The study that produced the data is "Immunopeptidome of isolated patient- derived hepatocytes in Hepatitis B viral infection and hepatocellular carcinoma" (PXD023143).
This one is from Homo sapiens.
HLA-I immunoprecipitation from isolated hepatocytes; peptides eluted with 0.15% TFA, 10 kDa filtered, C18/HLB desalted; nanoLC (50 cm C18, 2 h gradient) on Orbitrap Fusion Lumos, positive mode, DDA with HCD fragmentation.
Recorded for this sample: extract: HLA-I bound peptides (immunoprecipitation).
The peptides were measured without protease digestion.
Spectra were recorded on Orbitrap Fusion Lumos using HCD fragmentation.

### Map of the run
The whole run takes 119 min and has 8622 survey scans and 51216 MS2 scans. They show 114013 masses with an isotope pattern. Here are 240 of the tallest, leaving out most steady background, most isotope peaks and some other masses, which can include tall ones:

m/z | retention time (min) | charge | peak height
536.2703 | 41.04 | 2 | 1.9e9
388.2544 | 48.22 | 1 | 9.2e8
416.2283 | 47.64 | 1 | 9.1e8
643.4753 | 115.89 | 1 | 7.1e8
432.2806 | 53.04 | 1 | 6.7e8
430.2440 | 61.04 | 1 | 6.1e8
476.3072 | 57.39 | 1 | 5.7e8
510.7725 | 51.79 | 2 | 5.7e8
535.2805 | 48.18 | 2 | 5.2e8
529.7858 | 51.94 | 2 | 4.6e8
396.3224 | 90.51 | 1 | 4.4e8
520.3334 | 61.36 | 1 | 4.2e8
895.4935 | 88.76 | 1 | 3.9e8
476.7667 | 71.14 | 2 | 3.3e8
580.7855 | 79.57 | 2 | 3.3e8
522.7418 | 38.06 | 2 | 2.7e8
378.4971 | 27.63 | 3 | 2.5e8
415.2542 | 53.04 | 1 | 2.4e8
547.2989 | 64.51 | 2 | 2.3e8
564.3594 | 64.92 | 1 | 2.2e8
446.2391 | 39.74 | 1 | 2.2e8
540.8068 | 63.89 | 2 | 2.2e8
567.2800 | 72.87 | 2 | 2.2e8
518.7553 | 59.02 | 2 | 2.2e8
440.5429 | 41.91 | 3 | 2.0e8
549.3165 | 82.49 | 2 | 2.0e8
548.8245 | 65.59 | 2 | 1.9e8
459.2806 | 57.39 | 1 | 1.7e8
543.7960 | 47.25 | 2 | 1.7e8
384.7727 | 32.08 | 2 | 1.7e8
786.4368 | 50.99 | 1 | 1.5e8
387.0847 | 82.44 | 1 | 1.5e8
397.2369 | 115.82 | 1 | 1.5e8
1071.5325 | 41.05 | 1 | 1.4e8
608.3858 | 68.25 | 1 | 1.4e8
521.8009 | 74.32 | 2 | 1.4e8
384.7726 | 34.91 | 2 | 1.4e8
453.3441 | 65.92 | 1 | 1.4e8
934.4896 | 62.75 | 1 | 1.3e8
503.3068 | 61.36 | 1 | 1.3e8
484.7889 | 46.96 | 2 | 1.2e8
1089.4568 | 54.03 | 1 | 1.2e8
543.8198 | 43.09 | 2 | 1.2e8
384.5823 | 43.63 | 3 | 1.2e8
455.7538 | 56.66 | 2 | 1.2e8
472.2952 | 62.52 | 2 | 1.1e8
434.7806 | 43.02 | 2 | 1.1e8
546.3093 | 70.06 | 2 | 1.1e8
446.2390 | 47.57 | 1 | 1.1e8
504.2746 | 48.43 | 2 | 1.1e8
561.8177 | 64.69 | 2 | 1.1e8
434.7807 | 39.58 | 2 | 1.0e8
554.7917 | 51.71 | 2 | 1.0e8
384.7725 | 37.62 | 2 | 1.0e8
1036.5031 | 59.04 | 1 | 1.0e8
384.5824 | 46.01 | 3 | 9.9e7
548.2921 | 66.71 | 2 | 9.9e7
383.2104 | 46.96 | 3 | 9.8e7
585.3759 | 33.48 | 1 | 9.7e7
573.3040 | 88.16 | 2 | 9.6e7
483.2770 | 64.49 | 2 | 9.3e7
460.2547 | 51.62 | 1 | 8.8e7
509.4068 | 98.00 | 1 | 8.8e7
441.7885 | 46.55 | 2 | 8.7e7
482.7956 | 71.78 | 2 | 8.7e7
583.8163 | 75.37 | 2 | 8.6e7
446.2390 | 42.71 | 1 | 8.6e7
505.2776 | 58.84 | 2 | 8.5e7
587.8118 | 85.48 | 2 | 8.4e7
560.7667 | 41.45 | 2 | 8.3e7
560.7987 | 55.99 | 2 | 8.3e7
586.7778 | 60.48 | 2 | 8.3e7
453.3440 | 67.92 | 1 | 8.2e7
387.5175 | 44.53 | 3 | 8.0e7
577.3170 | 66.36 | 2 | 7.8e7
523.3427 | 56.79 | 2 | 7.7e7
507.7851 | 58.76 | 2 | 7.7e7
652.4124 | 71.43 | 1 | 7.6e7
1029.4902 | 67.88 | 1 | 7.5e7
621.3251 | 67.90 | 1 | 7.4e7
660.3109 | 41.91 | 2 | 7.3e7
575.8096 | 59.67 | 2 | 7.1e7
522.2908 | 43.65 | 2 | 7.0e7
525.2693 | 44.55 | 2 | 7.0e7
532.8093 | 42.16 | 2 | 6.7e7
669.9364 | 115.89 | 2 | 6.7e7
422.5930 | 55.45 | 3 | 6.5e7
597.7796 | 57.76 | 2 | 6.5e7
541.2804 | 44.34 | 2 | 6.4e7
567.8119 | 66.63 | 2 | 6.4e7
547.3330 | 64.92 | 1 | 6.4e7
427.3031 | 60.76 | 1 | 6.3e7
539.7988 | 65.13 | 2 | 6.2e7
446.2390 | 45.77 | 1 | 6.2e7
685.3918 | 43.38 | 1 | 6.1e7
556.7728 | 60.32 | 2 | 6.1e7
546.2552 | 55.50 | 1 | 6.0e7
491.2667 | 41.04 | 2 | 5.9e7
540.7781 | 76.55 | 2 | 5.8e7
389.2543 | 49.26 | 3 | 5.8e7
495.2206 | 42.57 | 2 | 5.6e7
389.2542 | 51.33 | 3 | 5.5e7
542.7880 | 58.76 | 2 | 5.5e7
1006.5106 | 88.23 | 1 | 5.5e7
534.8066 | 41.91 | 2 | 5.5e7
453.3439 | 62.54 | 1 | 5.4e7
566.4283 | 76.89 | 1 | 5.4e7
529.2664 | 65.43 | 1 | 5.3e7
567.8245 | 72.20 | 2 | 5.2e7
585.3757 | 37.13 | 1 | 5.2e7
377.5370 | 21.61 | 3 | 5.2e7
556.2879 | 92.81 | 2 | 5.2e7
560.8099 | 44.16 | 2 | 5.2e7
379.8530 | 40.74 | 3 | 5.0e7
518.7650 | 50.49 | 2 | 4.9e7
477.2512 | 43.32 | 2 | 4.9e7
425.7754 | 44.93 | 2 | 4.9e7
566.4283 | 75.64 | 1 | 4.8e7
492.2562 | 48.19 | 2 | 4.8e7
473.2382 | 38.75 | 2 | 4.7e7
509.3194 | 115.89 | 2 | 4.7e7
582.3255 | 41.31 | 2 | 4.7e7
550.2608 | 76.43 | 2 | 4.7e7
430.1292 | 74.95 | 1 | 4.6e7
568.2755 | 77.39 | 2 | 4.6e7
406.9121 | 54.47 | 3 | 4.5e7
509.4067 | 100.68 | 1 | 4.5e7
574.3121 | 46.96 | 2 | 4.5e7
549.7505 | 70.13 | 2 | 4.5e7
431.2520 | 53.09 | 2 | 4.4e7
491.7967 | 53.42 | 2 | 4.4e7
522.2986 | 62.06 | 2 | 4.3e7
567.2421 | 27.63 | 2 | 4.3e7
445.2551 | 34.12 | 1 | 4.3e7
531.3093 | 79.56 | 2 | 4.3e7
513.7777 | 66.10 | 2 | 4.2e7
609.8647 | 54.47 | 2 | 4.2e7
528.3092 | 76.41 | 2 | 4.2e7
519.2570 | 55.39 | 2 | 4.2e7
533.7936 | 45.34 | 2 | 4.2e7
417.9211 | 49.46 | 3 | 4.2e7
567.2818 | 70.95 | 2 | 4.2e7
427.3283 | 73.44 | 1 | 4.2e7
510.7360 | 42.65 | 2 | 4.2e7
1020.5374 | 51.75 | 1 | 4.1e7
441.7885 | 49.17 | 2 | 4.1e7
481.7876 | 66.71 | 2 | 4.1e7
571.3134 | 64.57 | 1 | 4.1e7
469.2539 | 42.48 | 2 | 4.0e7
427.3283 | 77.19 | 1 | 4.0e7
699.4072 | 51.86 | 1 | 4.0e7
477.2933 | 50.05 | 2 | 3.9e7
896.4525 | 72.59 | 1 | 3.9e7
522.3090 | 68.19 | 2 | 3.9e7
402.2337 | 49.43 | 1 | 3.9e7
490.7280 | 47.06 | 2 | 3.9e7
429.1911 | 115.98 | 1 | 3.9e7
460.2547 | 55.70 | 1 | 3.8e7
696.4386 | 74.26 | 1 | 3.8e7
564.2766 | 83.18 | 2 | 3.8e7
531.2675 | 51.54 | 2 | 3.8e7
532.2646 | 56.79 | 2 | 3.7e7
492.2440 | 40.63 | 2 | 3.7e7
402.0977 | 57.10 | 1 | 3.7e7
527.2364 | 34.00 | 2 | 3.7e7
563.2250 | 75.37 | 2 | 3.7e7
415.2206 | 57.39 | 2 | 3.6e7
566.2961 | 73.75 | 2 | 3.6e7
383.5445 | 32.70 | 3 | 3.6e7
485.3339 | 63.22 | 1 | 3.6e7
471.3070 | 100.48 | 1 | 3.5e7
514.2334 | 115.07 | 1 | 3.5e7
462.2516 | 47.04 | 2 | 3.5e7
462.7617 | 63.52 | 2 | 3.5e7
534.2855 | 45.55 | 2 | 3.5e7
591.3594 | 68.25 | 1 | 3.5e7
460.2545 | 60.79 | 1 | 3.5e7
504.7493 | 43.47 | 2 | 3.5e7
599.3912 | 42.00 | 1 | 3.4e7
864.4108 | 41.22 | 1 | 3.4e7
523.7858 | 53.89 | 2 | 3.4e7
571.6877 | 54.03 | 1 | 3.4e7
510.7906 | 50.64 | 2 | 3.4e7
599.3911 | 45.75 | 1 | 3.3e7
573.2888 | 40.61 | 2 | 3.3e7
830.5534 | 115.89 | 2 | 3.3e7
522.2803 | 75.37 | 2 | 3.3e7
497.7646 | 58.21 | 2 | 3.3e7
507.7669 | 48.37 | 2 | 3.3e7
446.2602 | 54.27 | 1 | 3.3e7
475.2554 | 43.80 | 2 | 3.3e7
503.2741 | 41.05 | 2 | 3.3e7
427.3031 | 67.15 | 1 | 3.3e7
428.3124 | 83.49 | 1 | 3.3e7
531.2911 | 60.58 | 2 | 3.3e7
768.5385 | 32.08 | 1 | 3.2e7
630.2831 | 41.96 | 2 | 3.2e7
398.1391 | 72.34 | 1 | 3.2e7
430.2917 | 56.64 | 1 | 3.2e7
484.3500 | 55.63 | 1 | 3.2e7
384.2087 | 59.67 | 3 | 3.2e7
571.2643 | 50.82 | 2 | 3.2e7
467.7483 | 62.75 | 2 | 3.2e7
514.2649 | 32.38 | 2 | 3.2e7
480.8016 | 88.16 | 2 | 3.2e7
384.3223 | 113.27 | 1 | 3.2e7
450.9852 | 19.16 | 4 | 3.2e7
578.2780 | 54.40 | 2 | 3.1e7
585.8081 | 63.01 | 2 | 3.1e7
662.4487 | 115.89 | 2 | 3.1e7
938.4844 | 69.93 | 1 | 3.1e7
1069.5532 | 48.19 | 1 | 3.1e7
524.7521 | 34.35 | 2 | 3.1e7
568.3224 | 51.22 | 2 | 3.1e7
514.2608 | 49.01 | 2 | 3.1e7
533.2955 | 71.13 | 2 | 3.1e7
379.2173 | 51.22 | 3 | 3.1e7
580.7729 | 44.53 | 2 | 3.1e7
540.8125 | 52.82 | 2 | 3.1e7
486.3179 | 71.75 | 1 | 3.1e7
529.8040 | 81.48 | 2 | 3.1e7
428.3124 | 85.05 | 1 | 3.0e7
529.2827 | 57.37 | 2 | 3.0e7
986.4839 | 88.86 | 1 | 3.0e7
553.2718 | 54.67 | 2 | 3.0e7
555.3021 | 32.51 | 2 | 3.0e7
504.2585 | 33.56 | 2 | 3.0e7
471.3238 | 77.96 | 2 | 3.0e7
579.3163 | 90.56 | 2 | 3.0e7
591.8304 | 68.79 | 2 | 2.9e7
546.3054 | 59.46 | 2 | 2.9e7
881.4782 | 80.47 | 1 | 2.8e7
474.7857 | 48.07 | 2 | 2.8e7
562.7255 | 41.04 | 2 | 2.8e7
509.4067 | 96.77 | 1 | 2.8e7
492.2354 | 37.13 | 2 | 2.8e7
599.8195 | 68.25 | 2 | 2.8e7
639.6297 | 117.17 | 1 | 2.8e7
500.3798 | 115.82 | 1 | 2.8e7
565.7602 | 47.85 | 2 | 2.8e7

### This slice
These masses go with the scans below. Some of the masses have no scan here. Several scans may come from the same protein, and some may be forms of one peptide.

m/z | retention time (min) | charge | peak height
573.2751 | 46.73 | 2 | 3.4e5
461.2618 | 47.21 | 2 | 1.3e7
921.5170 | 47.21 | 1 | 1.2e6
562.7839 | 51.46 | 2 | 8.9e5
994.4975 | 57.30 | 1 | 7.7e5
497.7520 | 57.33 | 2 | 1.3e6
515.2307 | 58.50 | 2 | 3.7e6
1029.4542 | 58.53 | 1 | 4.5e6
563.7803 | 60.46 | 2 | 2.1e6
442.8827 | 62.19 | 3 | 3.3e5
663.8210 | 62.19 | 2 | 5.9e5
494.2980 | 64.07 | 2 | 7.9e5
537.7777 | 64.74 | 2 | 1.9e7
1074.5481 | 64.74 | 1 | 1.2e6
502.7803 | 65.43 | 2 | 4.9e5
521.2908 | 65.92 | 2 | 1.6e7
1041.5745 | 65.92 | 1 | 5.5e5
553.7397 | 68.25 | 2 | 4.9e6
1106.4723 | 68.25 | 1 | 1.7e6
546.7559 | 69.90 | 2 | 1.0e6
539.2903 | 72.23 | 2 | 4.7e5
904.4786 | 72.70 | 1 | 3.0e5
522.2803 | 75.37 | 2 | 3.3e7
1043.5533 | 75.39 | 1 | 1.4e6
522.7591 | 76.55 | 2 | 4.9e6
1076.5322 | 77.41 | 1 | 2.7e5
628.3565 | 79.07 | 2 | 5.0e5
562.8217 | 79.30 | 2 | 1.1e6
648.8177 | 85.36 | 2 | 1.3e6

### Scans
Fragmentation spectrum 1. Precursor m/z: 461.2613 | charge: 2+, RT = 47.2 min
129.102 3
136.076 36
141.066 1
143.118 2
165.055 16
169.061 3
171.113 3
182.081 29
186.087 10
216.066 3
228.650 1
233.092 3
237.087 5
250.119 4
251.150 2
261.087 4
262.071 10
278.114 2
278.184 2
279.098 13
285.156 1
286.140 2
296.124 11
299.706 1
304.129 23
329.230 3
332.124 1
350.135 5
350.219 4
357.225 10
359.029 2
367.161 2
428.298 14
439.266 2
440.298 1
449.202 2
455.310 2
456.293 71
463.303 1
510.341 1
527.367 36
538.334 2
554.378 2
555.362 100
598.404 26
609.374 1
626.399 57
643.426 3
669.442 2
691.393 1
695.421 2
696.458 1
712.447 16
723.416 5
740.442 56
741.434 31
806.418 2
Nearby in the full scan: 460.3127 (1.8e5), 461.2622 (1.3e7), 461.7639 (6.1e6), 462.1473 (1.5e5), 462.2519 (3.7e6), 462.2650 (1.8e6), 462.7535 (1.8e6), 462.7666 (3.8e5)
First choice: RSIVVANY
Probability correct: 0.99
Protein: 4-hydroxyphenylpyruvate dioxygenase (HPD, P32754)
Assignments: Y immonium at 136.076, int(VA-CO) at 143.118, int(VA) at 171.113, y1+ at 182.081, int(AN) at 186.087, b4++ at 228.650, y2-H2O+ at 278.114, b5++ at 278.184, y2-NH3+ at 279.098, int(VAN) at 285.156, y2+ at 296.124, a3+ at 329.230, y3-NH3+ at 350.135, b3+ at 357.225, y3+ at 367.161, a4+ at 428.298, b4-NH3+ at 439.266, y4-NH3+ at 449.202, b4+ at 456.293, a5+ at 527.367, b5-NH3+ at 538.334, b5+ at 555.362, a6+ at 598.404, b6-NH3+ at 609.374, b6+ at 626.399, a7+ at 712.447, b7-NH3+ at 723.416, b7+ at 740.442

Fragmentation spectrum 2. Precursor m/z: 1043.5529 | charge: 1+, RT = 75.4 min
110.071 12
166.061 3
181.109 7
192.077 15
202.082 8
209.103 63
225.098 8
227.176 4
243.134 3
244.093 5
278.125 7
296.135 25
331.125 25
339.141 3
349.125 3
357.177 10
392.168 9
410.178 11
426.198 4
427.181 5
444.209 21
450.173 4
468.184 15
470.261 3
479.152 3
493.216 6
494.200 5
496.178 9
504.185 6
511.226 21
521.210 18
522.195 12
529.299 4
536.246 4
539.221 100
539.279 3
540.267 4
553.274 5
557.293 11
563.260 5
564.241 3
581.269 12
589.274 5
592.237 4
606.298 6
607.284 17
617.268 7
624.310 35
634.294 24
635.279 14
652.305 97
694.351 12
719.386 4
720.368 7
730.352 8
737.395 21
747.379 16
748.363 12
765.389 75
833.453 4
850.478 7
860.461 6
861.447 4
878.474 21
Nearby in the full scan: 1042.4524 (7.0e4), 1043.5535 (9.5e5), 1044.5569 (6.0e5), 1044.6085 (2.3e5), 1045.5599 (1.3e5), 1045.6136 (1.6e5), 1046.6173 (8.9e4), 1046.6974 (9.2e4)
First choice: AHSNEILIF
Probability correct: 0.99
Protein: Kelch domain-containing protein 2 (KLHDC2, Q9Y2U9)
Assignments: H immonium at 110.071, a2+ at 181.109, int(SN) at 202.082, b2+ at 209.103, int(HS) at 225.098, int(IL) at 227.176, int(EI) at 243.134, int(NE) at 244.093, b3+ at 296.135, int(SNE) at 331.125, int(HSN) at 339.141, int(NEI) at 357.177, b4-H2O+ at 392.168, b4+ at 410.178, int(SNEI) at 444.209, int(HSNE) at 468.184, int(NEIL) at 470.261, a5+ at 511.226, b5-H2O+ at 521.210, b5-NH3+ at 522.195, b5+ at 539.221, a6+ at 624.310, b6-H2O+ at 634.294, b6-NH3+ at 635.279, b6+ at 652.305, a7+ at 737.395, b7-H2O+ at 747.379, b7-NH3+ at 748.363, b7+ at 765.389, a8+ at 850.478, b8-H2O+ at 860.461, b8-NH3+ at 861.447, b8+ at 878.474

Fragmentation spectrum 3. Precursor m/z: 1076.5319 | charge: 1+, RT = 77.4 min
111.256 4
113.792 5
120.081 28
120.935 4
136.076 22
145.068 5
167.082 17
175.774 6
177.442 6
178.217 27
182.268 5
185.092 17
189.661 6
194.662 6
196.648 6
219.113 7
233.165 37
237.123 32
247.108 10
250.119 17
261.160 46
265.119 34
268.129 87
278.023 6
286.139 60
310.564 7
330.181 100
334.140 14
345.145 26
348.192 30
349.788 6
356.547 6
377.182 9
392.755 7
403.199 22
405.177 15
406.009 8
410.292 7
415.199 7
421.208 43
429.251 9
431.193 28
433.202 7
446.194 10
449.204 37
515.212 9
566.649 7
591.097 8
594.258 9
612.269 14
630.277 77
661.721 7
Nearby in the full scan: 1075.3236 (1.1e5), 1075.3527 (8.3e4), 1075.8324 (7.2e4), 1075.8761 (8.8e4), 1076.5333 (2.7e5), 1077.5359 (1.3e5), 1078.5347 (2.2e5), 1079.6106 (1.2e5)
First choice: FLSVPSTYY
Probability correct: 0.99
Protein: 4-hydroxyphenylpyruvate dioxygenase (HPD, P32754)
Assignments: F immonium at 120.081, Y immonium at 136.076, a2+ at 233.165, b2+ at 261.160, int(PST-H2O) at 268.129, int(PST) at 286.139, y2+ at 345.145, b3+ at 348.192, b4-H2O+ at 429.251, y3+ at 446.194, int(PSTY) at 449.204, y4-H2O+ at 515.212, y5-H2O+ at 612.269, y5+ at 630.277

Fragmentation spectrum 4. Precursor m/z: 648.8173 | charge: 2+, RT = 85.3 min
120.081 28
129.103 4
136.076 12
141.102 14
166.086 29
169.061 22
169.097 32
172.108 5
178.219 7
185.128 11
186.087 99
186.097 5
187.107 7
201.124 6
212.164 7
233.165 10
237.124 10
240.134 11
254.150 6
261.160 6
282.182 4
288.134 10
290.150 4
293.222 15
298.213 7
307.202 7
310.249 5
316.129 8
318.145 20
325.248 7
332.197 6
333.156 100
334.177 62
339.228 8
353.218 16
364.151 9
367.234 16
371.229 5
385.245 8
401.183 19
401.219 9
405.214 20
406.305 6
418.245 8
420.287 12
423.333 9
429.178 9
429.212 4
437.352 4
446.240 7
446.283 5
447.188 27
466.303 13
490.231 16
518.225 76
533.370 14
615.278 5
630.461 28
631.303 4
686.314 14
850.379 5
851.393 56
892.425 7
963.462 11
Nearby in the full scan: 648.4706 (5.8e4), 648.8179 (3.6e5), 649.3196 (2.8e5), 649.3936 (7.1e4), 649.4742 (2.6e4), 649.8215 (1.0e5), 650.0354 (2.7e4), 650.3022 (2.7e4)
First choice: GQFLPGYEAPAF
Probability correct: 0.99
Protein: 4-hydroxyphenylpyruvate dioxygenase (HPD, P32754)
Assignments: F immonium at 120.081, Y immonium at 136.076, int(AP-CO) at 141.102, y1+ at 166.086, b2-NH3+ at 169.061, int(AP) at 169.097, b2+ at 186.087, int(FL-CO) at 233.165, y2+ at 237.124, int(APA) at 240.134, int(FL) at 261.160, b3-NH3+ at 316.129, int(PGY) at 318.145, b3+ at 333.156, y3+ at 334.177, int(YEA) at 364.151, y4+ at 405.214, a4+ at 418.245, b4-NH3+ at 429.212, b4+ at 446.240, int(PGYE) at 447.188, int(PGYEA) at 518.225, int(PGYEAP) at 615.278, y8+ at 851.393, b8+ at 892.425, b9+ at 963.462

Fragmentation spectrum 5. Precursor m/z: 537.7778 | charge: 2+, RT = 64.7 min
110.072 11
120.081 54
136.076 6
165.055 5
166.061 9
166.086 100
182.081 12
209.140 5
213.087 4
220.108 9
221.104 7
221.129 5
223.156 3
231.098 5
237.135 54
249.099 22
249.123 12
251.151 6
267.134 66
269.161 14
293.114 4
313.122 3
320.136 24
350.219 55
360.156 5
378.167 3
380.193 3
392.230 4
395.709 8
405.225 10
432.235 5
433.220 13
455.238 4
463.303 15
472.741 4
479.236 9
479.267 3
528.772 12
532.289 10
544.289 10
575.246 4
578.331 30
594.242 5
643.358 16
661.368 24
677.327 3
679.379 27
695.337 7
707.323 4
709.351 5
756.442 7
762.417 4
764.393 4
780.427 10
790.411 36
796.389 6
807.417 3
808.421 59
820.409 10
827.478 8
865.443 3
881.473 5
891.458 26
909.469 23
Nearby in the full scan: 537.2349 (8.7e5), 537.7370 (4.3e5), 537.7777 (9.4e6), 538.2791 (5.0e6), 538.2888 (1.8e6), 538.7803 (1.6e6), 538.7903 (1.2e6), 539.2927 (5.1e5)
First choice: VHILDTETF
Probability correct: 0.99
Protein: Kelch domain-containing protein 2 (KLHDC2, Q9Y2U9)
Assignments: H immonium at 110.072, F immonium at 120.081, y1+ at 166.086, a2+ at 209.140, int(TE-H2O) at 213.087, int(HI-CO) at 223.156, int(TE) at 231.098, b2+ at 237.135, y2-H2O+ at 249.123, int(HI) at 251.151, y2+ at 267.134, b3+ at 350.219, y3-H2O+ at 378.167, b7-H2O++ at 395.709, b8++ at 455.238, b4+ at 463.303, y8-H2O++ at 479.236, precursor-H2O++ at 528.772, b5+ at 578.331, y5-H2O+ at 594.242, b6-H2O+ at 661.368, b6+ at 679.379, y6-H2O+ at 707.323, a7+ at 780.427, b7-H2O+ at 790.411, b7+ at 808.421, y7-H2O+ at 820.409, a8+ at 881.473, b8-H2O+ at 891.458, b8+ at 909.469

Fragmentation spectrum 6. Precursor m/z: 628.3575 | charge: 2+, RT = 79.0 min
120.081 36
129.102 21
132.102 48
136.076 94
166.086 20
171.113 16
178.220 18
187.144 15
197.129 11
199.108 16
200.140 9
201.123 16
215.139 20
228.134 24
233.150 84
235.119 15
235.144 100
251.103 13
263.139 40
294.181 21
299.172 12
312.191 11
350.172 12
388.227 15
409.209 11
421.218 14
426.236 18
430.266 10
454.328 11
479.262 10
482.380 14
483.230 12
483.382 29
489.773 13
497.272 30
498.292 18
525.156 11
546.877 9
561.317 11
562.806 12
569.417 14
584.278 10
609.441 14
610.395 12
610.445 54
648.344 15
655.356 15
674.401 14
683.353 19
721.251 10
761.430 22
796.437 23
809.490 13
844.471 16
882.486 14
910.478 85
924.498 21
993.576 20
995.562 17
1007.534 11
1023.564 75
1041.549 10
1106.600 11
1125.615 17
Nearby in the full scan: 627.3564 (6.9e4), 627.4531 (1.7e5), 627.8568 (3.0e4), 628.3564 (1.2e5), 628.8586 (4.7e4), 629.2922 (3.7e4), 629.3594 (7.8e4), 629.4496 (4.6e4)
First choice: VYSPHVLNLTL
Probability correct: 0.99
Protein: Dynamin-2 (DNM2, P50570) (or a close relative)
Assignments: y1+ at 132.102, Y immonium at 136.076, int(LN-CO) at 200.140, y2-H2O+ at 215.139, int(LN) at 228.134, y2+ at 233.150, int(PH) at 235.119, a2+ at 235.144, int(YS) at 251.103, b2+ at 263.139, b3+ at 350.172, int(SPHV) at 421.218, int(PHVLN) at 561.317, b10++ at 562.806, b5+ at 584.278, a6+ at 655.356, int(PHVLNL) at 674.401, b6+ at 683.353, b7+ at 796.437, y7+ at 809.490, a8+ at 882.486, b8+ at 910.478, y9+ at 993.576, b9+ at 1023.564, b10-H2O+ at 1106.600

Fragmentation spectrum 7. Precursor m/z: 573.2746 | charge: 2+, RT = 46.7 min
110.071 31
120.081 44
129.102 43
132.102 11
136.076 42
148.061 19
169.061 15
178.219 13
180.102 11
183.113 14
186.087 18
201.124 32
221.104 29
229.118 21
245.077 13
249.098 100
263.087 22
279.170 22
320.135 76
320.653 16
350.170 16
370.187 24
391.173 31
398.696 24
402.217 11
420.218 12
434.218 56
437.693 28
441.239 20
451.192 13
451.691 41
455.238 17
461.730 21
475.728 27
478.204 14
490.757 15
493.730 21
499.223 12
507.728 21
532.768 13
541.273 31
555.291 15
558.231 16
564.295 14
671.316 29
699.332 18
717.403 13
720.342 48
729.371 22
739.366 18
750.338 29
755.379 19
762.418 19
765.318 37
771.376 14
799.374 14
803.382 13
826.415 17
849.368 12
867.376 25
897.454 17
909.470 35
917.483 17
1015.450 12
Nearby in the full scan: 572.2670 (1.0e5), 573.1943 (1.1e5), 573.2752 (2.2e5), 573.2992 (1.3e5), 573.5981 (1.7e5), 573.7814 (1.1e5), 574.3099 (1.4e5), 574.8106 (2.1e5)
First choice: [Gln->pyro-Glu]-QHAASNKM[Oxidation]FL
Probability correct: 0.99
Protein: Ras GTPase-activating-like protein IQGAP1 (IQGAP1, P46940)
Assignments: H immonium at 110.071, F immonium at 120.081, y1+ at 132.102, a2+ at 221.104, b2+ at 249.098, y2+ at 279.170, b3+ at 320.135, b4+ at 391.173, b5+ at 478.204, b9++ at 507.728, precursor-CH4SO++ at 541.273, b7+ at 720.342, y6+ at 755.379, y7-CH4SO+ at 762.418, b8-CH4SO+ at 803.382, y7+ at 826.415, b8-H2O+ at 849.368, b8+ at 867.376, y8+ at 897.454

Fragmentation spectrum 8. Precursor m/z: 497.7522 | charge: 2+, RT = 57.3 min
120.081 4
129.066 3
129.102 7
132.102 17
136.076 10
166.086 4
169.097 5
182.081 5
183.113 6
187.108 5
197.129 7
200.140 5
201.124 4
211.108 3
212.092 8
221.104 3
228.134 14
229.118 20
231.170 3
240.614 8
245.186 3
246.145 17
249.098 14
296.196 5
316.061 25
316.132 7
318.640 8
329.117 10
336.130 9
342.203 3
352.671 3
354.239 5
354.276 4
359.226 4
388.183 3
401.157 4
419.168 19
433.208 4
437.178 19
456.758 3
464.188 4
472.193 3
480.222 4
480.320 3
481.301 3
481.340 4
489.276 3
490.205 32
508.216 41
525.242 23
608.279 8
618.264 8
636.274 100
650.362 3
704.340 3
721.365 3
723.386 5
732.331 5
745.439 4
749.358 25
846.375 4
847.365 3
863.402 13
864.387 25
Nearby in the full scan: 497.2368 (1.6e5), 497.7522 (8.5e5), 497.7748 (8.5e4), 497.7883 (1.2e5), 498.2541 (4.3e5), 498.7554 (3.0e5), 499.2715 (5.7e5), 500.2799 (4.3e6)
First choice: [Gln->pyro-Glu]-QHSTAQLNL
Probability correct: 0.99
Protein: Zinc finger and BTB domain-containing protein 1 (ZBTB1, Q9Y2K1)
Assignments: y1+ at 132.102, a2+ at 221.104, y2-H2O+ at 228.134, y2-NH3+ at 229.118, y2+ at 246.145, b2+ at 249.098, b6++ at 318.640, b3+ at 336.130, y3-NH3+ at 342.203, y3+ at 359.226, int(STAQ) at 388.183, b4-H2O+ at 419.168, b4+ at 437.178, a5+ at 480.222, b5-H2O+ at 490.205, b5+ at 508.216, a6+ at 608.279, b6-H2O+ at 618.264, b6+ at 636.274, a7+ at 721.365, b7-NH3+ at 732.331, b7+ at 749.358, b8-NH3+ at 846.375, b8+ at 863.402

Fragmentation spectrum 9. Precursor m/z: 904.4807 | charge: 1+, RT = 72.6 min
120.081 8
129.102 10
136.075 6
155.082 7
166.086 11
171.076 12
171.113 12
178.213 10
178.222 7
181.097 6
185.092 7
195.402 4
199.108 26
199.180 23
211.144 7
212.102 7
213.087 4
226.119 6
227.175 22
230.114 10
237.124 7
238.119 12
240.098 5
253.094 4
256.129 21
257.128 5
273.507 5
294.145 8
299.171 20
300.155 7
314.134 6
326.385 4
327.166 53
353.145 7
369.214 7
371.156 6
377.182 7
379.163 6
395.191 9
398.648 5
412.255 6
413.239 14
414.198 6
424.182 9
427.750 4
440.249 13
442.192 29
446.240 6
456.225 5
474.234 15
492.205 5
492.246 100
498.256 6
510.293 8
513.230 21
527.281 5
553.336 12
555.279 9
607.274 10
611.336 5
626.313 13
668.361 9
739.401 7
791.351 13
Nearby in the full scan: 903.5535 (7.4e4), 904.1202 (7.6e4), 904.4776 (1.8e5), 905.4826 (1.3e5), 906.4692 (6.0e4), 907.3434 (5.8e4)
First choice: LLADPTGAF
Probability correct: 0.99
Protein: Peroxiredoxin-5, mitochondrial (PRDX5, P30044)
Assignments: F immonium at 120.081, y1+ at 166.086, a2+ at 199.180, int(TGA-H2O) at 212.102, b2+ at 227.175, int(TGA) at 230.114, y2+ at 237.124, int(PTG-H2O) at 238.119, int(PTG) at 256.129, y3+ at 294.145, int(LAD) at 300.155, int(DPT) at 314.134, int(PTGA) at 327.166, int(DPTG) at 371.156, y4-H2O+ at 377.182, y4+ at 395.191, b4+ at 413.239, y5-H2O+ at 474.234, y5+ at 492.246, b5+ at 510.293, y6+ at 607.274, b6+ at 611.336, b7+ at 668.361, b8+ at 739.401

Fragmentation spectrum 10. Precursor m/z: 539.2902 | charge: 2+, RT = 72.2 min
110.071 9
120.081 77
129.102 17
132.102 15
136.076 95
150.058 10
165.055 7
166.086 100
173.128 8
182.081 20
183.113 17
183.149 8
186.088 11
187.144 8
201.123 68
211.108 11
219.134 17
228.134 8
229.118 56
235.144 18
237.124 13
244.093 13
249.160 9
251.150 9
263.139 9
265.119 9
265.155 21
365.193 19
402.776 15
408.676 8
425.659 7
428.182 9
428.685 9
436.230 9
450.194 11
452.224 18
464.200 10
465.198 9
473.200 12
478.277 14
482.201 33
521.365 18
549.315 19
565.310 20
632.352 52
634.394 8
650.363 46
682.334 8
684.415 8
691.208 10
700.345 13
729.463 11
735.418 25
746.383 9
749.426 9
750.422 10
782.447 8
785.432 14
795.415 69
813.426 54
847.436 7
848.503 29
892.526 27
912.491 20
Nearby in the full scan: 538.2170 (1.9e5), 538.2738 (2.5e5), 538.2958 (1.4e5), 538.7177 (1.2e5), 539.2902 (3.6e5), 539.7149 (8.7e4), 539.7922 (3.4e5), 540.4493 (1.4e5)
First choice: IHNLATYVF
Probability correct: 0.99
Protein: ORM1-like protein 2 (ORMDL2, Q53FV1)
Assignments: H immonium at 110.071, F immonium at 120.081, Y immonium at 136.076, y1+ at 166.086, int(NL) at 228.134, int(YV-CO) at 235.144, int(TY-CO) at 237.124, b2+ at 251.150, int(YV) at 263.139, int(TY) at 265.119, y2+ at 265.155, b3+ at 365.193, int(HNLA) at 436.230, b4+ at 478.277, b5+ at 549.315, b6-H2O+ at 632.352, b6+ at 650.363, a7+ at 785.432, b7-H2O+ at 795.415, b7+ at 813.426, b8+ at 912.491

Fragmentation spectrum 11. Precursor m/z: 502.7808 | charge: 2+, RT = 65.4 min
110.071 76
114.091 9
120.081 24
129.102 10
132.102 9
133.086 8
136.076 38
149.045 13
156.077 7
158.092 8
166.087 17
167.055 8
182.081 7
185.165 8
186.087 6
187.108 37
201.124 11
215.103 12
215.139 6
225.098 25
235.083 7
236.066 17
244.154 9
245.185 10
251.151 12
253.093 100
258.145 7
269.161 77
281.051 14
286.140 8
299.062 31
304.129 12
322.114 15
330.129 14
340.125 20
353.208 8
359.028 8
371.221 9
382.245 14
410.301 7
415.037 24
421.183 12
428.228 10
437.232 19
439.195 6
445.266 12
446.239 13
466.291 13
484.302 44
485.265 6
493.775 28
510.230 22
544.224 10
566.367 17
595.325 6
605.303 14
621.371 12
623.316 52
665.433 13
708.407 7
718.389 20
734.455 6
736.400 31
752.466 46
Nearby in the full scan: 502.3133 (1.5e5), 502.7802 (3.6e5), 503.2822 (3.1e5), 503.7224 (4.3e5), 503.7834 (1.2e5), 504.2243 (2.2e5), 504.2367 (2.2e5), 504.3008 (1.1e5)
First choice: DHSVALLHL
Probability correct: 0.99
Protein: WD repeat-containing protein 72 (WDR72, Q3MJ13)
Assignments: H immonium at 110.071, y1-H2O+ at 114.091, y1+ at 132.102, int(SV) at 187.108, a2+ at 225.098, b2-H2O+ at 235.083, y2-H2O+ at 251.151, b2+ at 253.093, int(SVA) at 258.145, y2+ at 269.161, b3-H2O+ at 322.114, b3+ at 340.125, y3+ at 382.245, b4-H2O+ at 421.183, b8-H2O++ at 428.228, b8++ at 437.232, b4+ at 439.195, y8++ at 445.266, precursor-H2O++ at 493.775, b5+ at 510.230, y5+ at 566.367, b6-H2O+ at 605.303, b6+ at 623.316, y6+ at 665.433, a7+ at 708.407, b7-H2O+ at 718.389, y7-H2O+ at 734.455, b7+ at 736.400, y7+ at 752.466

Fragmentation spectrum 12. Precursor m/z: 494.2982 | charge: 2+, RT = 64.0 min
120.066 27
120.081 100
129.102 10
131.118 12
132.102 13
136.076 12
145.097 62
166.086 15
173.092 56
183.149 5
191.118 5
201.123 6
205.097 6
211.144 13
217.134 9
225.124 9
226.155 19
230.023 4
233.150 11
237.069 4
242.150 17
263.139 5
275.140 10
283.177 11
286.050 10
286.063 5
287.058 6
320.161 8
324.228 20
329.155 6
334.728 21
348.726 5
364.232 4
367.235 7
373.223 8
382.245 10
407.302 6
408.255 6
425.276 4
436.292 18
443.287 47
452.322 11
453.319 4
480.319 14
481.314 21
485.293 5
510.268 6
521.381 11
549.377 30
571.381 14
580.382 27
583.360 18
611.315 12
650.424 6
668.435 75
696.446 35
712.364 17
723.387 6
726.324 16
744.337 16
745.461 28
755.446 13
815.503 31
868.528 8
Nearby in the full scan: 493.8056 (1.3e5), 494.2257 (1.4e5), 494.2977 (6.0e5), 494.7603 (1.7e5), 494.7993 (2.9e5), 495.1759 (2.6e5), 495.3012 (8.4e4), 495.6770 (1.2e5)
First choice: TAFPKPLLT
Probability correct: 0.99
Protein: 2-(3-amino-3-carboxypropyl)histidine synthase subunit 1 (DPH1, Q9BZG8)
Assignments: y1+ at 120.066, F immonium at 120.081, a2+ at 145.097, b2+ at 173.092, int(PL-CO) at 183.149, int(PL) at 211.144, int(PK) at 226.155, y2+ at 233.150, b3+ at 320.161, int(PLL) at 324.228, int(FPK) at 373.223, y7++ at 408.255, y4-H2O+ at 425.276, int(PKPL) at 436.292, y4+ at 443.287, int(KPLL) at 452.322, precursor-H2O++ at 485.293, int(PKPLL) at 549.377, y5+ at 571.381, y6-H2O+ at 650.424, y6+ at 668.435, b7+ at 755.446, y7+ at 815.503, b8+ at 868.528

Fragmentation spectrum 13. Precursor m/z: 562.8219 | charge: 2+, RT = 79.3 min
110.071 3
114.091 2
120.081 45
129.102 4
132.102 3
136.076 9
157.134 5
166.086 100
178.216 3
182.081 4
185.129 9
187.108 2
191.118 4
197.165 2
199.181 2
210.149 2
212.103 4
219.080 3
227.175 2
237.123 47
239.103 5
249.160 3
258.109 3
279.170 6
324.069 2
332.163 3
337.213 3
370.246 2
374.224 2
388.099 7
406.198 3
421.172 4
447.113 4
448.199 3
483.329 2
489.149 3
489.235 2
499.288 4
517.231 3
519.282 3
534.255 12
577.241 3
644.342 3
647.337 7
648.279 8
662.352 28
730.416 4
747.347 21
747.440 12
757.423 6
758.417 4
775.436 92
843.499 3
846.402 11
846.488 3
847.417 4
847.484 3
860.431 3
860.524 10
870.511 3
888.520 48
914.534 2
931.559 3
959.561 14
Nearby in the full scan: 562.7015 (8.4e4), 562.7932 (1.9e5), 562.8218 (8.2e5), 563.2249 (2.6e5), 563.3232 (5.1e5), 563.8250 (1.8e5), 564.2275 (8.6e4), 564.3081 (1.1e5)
First choice: KIQEYIIAF
Probability correct: 0.99
Protein: Flavin-containing monooxygenase 3 (FMO3, P31513)
Assignments: F immonium at 120.081, Y immonium at 136.076, int(IA-CO) at 157.134, y1+ at 166.086, int(IA) at 185.129, int(II-CO) at 199.181, int(II) at 227.175, y2+ at 237.123, int(QE) at 258.109, b3+ at 370.246, int(EYI) at 406.198, int(QEY) at 421.172, b4+ at 499.288, int(EYII) at 519.282, int(IQEY) at 534.255, b5-H2O+ at 644.342, b5+ at 662.352, a6+ at 747.440, b6-H2O+ at 757.423, b6+ at 775.436, a7+ at 860.524, b7-H2O+ at 870.511, b7+ at 888.520, a8+ at 931.559, b8+ at 959.561

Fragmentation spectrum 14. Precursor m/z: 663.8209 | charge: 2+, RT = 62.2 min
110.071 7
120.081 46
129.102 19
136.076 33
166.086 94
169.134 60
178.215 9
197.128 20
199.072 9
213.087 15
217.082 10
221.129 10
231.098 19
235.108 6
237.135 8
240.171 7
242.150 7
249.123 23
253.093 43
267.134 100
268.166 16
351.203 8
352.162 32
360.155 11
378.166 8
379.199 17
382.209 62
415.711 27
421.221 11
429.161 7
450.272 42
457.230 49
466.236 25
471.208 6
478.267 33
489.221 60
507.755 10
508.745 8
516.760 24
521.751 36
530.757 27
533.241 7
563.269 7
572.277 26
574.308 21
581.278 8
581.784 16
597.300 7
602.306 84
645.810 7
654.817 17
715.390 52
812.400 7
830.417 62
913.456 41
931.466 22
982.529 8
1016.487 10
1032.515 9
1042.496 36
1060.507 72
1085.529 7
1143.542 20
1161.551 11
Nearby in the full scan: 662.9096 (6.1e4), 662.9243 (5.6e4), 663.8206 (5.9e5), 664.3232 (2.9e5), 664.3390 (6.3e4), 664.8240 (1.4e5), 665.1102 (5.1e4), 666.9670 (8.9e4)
Against scan 5, this peptide measures about 252.09 Da heavier. Shared peaks include that scan's y1+ and y2+. Moved by the same mass: scan 5's b2+ to 489.221 (b4+ here), b3+ to 602.306 (b5+ here), b4+ to 715.390 (b6+ here), b5+ to 830.417 (b7+ here), b6+ to 931.466 (b8+ here).
First choice: DHVHILDTETF
Probability correct: 0.99
Protein: Kelch domain-containing protein 2 (KLHDC2, Q9Y2U9)
Assignments: H immonium at 110.071, F immonium at 120.081, y1+ at 166.086, int(DT-H2O) at 199.072, int(TE-H2O) at 213.087, int(DT) at 217.082, int(TE) at 231.098, int(HV) at 237.135, y2-H2O+ at 249.123, b2+ at 253.093, y2+ at 267.134, b3+ at 352.162, y3-H2O+ at 378.166, b7++ at 415.711, b8-H2O++ at 457.230, b8++ at 466.236, b4-H2O+ at 471.208, b4+ at 489.221, b9-H2O++ at 521.751, b9++ at 530.757, b10-H2O++ at 572.277, a5+ at 574.308, b10++ at 581.278, y10-H2O++ at 597.300, b5+ at 602.306, precursor-H2O++ at 654.817, b6+ at 715.390, b7-H2O+ at 812.400, b7+ at 830.417, b8-H2O+ at 913.456, b8+ at 931.466, a9+ at 1032.515, b9-H2O+ at 1042.496, b9+ at 1060.507, b10-H2O+ at 1143.542, b10+ at 1161.551

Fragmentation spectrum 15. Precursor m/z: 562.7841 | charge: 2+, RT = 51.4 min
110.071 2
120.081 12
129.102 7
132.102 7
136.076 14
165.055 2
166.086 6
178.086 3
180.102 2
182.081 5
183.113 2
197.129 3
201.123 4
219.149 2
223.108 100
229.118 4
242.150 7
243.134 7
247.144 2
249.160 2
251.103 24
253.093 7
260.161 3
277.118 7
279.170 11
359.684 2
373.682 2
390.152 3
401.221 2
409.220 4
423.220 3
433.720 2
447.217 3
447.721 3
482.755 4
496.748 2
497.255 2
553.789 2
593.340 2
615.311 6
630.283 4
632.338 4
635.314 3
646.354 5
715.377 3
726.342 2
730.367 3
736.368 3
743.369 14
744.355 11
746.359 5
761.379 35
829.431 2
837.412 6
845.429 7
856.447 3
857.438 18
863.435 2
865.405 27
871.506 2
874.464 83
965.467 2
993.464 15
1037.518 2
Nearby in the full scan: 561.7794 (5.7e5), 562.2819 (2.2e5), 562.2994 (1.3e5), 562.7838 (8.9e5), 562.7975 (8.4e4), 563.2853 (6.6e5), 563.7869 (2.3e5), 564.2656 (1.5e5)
First choice: SYLDRTEQL
Probability correct: 0.99
Protein: WD repeat-containing protein 18 (WDR18, Q9BV38)
Assignments: y1+ at 132.102, Y immonium at 136.076, int(LD-CO) at 201.123, a2+ at 223.108, int(LD) at 229.118, y2-H2O+ at 242.150, y2-NH3+ at 243.134, b2+ at 251.103, y2+ at 260.161, b5+ at 635.314, y5+ at 646.354, b6+ at 736.368, y6-H2O+ at 743.369, y6-NH3+ at 744.355, y6+ at 761.379, a7+ at 837.412, y7-H2O+ at 856.447, y7-NH3+ at 857.438, b7+ at 865.405, y7+ at 874.464, a8+ at 965.467, b8+ at 993.464, y8+ at 1037.518

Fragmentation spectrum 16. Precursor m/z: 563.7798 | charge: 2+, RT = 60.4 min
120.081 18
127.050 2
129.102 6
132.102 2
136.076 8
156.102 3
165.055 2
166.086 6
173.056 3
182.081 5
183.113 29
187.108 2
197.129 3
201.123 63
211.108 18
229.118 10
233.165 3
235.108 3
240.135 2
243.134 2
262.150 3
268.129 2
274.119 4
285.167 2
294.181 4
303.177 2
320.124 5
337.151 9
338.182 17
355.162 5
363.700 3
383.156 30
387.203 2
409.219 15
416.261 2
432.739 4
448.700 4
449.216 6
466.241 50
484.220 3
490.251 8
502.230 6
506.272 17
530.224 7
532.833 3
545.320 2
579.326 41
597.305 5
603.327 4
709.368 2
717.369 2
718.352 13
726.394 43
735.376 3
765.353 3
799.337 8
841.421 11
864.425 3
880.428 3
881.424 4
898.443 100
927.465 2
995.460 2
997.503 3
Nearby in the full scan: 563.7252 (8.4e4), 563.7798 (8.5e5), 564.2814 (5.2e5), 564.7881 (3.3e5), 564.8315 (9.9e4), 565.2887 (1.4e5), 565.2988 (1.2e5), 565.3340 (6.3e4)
First choice: EVGDFIQRY
Probability correct: 0.99
Protein: Chromodomain-helicase-DNA-binding protein 1-like (CHD1L, Q86WJ1)
Assignments: F immonium at 120.081, Y immonium at 136.076, int(GD) at 173.056, y1+ at 182.081, a2+ at 201.123, b2-H2O+ at 211.108, b2+ at 229.118, b3-H2O+ at 268.129, int(QR) at 285.167, int(GDF) at 320.124, y2+ at 338.182, y5++ at 363.700, b4-H2O+ at 383.156, y3-NH3+ at 449.216, y3+ at 466.241, y8-H2O++ at 490.251, b5-H2O+ at 530.224, int(FIQR) at 545.320, y4+ at 579.326, y5-NH3+ at 709.368, y5+ at 726.394, y6+ at 841.421, y7-H2O+ at 880.428, y7-NH3+ at 881.424, y7+ at 898.443, b8-H2O+ at 927.465, y8+ at 997.503

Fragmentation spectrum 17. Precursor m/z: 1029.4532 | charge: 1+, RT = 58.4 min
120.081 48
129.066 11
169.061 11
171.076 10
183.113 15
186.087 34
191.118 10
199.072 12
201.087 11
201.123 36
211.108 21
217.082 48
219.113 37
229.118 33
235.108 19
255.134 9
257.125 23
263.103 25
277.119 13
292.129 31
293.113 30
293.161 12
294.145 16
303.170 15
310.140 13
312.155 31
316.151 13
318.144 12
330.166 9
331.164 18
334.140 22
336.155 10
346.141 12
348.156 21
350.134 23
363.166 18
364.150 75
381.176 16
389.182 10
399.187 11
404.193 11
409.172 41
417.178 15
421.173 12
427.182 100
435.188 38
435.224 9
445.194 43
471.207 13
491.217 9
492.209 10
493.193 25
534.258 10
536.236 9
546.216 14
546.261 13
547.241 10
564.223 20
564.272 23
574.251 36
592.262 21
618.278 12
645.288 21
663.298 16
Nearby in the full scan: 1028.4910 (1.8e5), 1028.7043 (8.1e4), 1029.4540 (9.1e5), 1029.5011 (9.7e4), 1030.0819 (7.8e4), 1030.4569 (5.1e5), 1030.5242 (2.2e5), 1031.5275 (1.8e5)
First choice: EVTDFAGQY
Probability correct: 0.99
Protein: Isoleucine--tRNA ligase, cytoplasmic (IARS1, P41252)
Assignments: F immonium at 120.081, a2+ at 201.123, b2+ at 229.118, int(AGQ) at 257.125, y2-H2O+ at 292.129, y2+ at 310.140, int(VTD) at 316.151, b3+ at 330.166, int(DFA) at 334.140, int(TDF-H2O) at 346.141, int(TDF) at 364.150, int(FAGQ) at 404.193, y4-NH3+ at 421.173, b4-H2O+ at 427.182, int(TDFA) at 435.188, b4+ at 445.194, b5-H2O+ at 574.251, b5+ at 592.262, b6-H2O+ at 645.288, b6+ at 663.298

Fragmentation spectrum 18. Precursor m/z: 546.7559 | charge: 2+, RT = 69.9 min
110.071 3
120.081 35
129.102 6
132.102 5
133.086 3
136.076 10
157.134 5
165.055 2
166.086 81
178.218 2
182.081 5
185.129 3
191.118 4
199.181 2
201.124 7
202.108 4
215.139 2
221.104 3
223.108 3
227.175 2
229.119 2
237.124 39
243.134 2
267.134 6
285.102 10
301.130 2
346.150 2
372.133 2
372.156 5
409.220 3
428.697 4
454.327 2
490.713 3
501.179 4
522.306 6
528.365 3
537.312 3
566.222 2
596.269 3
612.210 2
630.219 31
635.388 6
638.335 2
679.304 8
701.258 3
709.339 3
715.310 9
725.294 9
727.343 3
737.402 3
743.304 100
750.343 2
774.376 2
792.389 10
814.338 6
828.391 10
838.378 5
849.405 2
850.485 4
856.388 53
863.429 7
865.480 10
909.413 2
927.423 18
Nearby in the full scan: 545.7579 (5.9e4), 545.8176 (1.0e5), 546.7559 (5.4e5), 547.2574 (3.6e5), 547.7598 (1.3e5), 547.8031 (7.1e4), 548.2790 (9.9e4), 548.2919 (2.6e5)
First choice: M[Oxidation]HSEELLAF
Probability correct: 0.99
Protein: Nuclear receptor subfamily 1 group D member 2 (NR1D2, Q14995)
Assignments: H immonium at 110.071, F immonium at 120.081, int(LA-CO) at 157.134, y1+ at 166.086, int(LA) at 185.129, int(LL-CO) at 199.181, int(EL-CO) at 215.139, b2-CH4SO+ at 221.104, int(LL) at 227.175, y2+ at 237.124, int(EL) at 243.134, b2+ at 285.102, b3+ at 372.133, b6++ at 372.156, b7++ at 428.697, b4+ at 501.179, b5-CH4SO+ at 566.222, b5-H2O+ at 612.210, b5+ at 630.219, b6-CH4SO+ at 679.304, a6+ at 715.310, b6-H2O+ at 725.294, b6+ at 743.304, b7-CH4SO+ at 792.389, a7+ at 828.391, b7-H2O+ at 838.378, b7+ at 856.388, b8-CH4SO+ at 863.429, b8-H2O+ at 909.413, b8+ at 927.423

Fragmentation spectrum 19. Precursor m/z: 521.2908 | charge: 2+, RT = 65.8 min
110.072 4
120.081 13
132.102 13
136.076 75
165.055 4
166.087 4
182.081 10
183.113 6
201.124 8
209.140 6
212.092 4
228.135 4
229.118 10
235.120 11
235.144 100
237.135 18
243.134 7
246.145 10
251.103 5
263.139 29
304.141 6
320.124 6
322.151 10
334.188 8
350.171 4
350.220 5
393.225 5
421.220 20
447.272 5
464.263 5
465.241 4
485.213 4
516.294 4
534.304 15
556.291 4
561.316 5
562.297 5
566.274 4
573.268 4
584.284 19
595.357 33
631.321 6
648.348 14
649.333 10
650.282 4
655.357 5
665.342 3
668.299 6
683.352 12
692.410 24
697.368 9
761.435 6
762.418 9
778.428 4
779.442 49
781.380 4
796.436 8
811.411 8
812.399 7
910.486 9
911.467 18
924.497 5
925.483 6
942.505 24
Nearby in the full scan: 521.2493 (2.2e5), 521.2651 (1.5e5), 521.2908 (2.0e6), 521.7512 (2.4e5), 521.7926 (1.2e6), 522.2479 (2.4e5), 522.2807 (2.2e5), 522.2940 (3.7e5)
Compared with scan 6, this peptide measures about 214.13 Da lighter. Recurring here: scan 6's b2+, b3+, b5+, b6+, b7+, b8+ and y1+. Moved by the same mass: that scan's y7+ to 595.357 (y5+ here), y9+ to 779.442 (y7+ here).
First choice: VYSPHVLNL
Probability correct: 0.99
Protein: Dynamin-2 (DNM2, P50570) (or a close relative)
Assignments: H immonium at 110.072, y1+ at 132.102, Y immonium at 136.076, int(HV-CO) at 209.140, y2-H2O+ at 228.135, y2-NH3+ at 229.118, int(PH) at 235.120, a2+ at 235.144, int(HV) at 237.135, y2+ at 246.145, int(YS) at 251.103, b2+ at 263.139, int(SPH-H2O) at 304.141, int(SPH) at 322.151, int(PHV) at 334.188, b3+ at 350.171, int(HVL) at 350.220, int(SPHV) at 421.220, int(PHVL) at 447.272, int(HVLN) at 464.263, int(YSPH) at 485.213, a5+ at 556.291, int(PHVLN) at 561.316, b5-H2O+ at 566.274, b5+ at 584.284, y5+ at 595.357, a6+ at 655.357, b6-H2O+ at 665.342, b6+ at 683.352, y6+ at 692.410, y7-H2O+ at 761.435, y7-NH3+ at 762.418, b7-H2O+ at 778.428, y7+ at 779.442, b7+ at 796.436, b8+ at 910.486, y8-H2O+ at 924.497, y8-NH3+ at 925.483, y8+ at 942.505

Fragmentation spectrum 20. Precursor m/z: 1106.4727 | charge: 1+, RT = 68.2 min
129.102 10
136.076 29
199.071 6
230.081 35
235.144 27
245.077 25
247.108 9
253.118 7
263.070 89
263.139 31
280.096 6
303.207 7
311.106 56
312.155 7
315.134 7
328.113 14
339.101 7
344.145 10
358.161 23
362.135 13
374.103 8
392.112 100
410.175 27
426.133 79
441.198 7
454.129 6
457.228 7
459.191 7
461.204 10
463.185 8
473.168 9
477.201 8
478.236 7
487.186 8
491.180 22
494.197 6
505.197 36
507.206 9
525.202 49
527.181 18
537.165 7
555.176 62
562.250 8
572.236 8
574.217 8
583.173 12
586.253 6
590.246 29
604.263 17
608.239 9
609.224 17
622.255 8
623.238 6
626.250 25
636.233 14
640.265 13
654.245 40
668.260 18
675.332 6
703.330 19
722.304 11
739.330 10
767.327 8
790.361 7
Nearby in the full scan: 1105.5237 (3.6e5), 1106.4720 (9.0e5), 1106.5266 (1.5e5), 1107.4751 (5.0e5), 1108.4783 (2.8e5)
First choice: VYM[Oxidation]DELSSF
Probability correct: 0.99
Protein: Flavin-containing monooxygenase 3 (FMO3, P31513)
Assignments: Y immonium at 136.076, a2+ at 235.144, y2+ at 253.118, b2+ at 263.139, b3+ at 410.175, b4-CH4SO+ at 461.204, b4+ at 525.202, b5-CH4SO+ at 590.246, a5+ at 626.250, b5-H2O+ at 636.233, b5+ at 654.245, b6-CH4SO+ at 703.330, a6+ at 739.330, b6+ at 767.327, b7-CH4SO+ at 790.361

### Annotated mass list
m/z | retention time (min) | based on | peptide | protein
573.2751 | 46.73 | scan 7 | [Gln->pyro-Glu]-QHAASNKM[Oxidation]FL | IQGAP1
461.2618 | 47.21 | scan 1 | RSIVVANY | HPD
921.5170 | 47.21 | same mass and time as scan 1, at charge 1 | RSIVVANY | HPD
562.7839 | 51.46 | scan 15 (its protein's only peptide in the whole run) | SYLDRTEQL | WDR18 (rests on one peptide)
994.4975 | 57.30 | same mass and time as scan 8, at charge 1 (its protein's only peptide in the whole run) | [Gln->pyro-Glu]-QHSTAQLNL | ZBTB1 (rests on one peptide)
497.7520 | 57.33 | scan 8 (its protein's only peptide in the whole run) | [Gln->pyro-Glu]-QHSTAQLNL | ZBTB1 (rests on one peptide)
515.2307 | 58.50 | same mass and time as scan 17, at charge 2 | EVTDFAGQY | IARS1
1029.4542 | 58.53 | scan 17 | EVTDFAGQY | IARS1
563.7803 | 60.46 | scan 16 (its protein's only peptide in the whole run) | EVGDFIQRY | CHD1L (rests on one peptide)
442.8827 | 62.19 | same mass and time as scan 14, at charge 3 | DHVHILDTETF | KLHDC2
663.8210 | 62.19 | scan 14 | DHVHILDTETF | KLHDC2
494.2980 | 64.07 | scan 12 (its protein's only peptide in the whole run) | TAFPKPLLT | DPH1 (rests on one peptide)
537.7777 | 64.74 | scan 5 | VHILDTETF | KLHDC2
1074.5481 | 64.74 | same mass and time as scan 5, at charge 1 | VHILDTETF | KLHDC2
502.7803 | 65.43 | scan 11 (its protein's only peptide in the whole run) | DHSVALLHL | WDR72 (rests on one peptide)
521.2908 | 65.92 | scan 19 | VYSPHVLNL | DNM2 (or a close relative)
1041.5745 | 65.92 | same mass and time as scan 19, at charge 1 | VYSPHVLNL | DNM2 (or a close relative)
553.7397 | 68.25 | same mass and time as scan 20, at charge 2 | VYM[Oxidation]DELSSF | FMO3
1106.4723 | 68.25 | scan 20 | VYM[Oxidation]DELSSF | FMO3
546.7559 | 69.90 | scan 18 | M[Oxidation]HSEELLAF | NR1D2
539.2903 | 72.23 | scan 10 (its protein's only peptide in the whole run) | IHNLATYVF | ORMDL2 (rests on one peptide)
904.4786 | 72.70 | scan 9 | LLADPTGAF | PRDX5
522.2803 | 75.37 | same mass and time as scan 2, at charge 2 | AHSNEILIF | KLHDC2
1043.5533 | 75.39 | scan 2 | AHSNEILIF | KLHDC2
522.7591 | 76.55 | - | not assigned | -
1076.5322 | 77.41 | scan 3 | FLSVPSTYY | HPD
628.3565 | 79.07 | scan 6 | VYSPHVLNLTL | DNM2 (or a close relative)
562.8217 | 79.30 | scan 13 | KIQEYIIAF | FMO3
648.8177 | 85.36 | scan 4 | GQFLPGYEAPAF | HPD

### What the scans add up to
- Scans 1, 3 and 4: 3 peptides of 4-hydroxyphenylpyruvate dioxygenase (HPD, P32754). These scans cover residues 154-165, 225-232 and 288-296 of its 393 residues.
- Scans 2, 5 and 14: 3 peptides of Kelch domain-containing protein 2 (KLHDC2, Q9Y2U9). These scans cover residues 193-203 and 349-357 of its 406 residues.
- Scans 6 and 19: 2 peptides of Dynamin-2 (DNM2, P50570). These scans cover residues 124-134 of its 870 residues. Each could also come from a close relative.
- Scans 13 and 20: 2 peptides of Flavin-containing monooxygenase 3 (FMO3, P31513). These scans cover residues 86-94 and 432-440 of its 532 residues.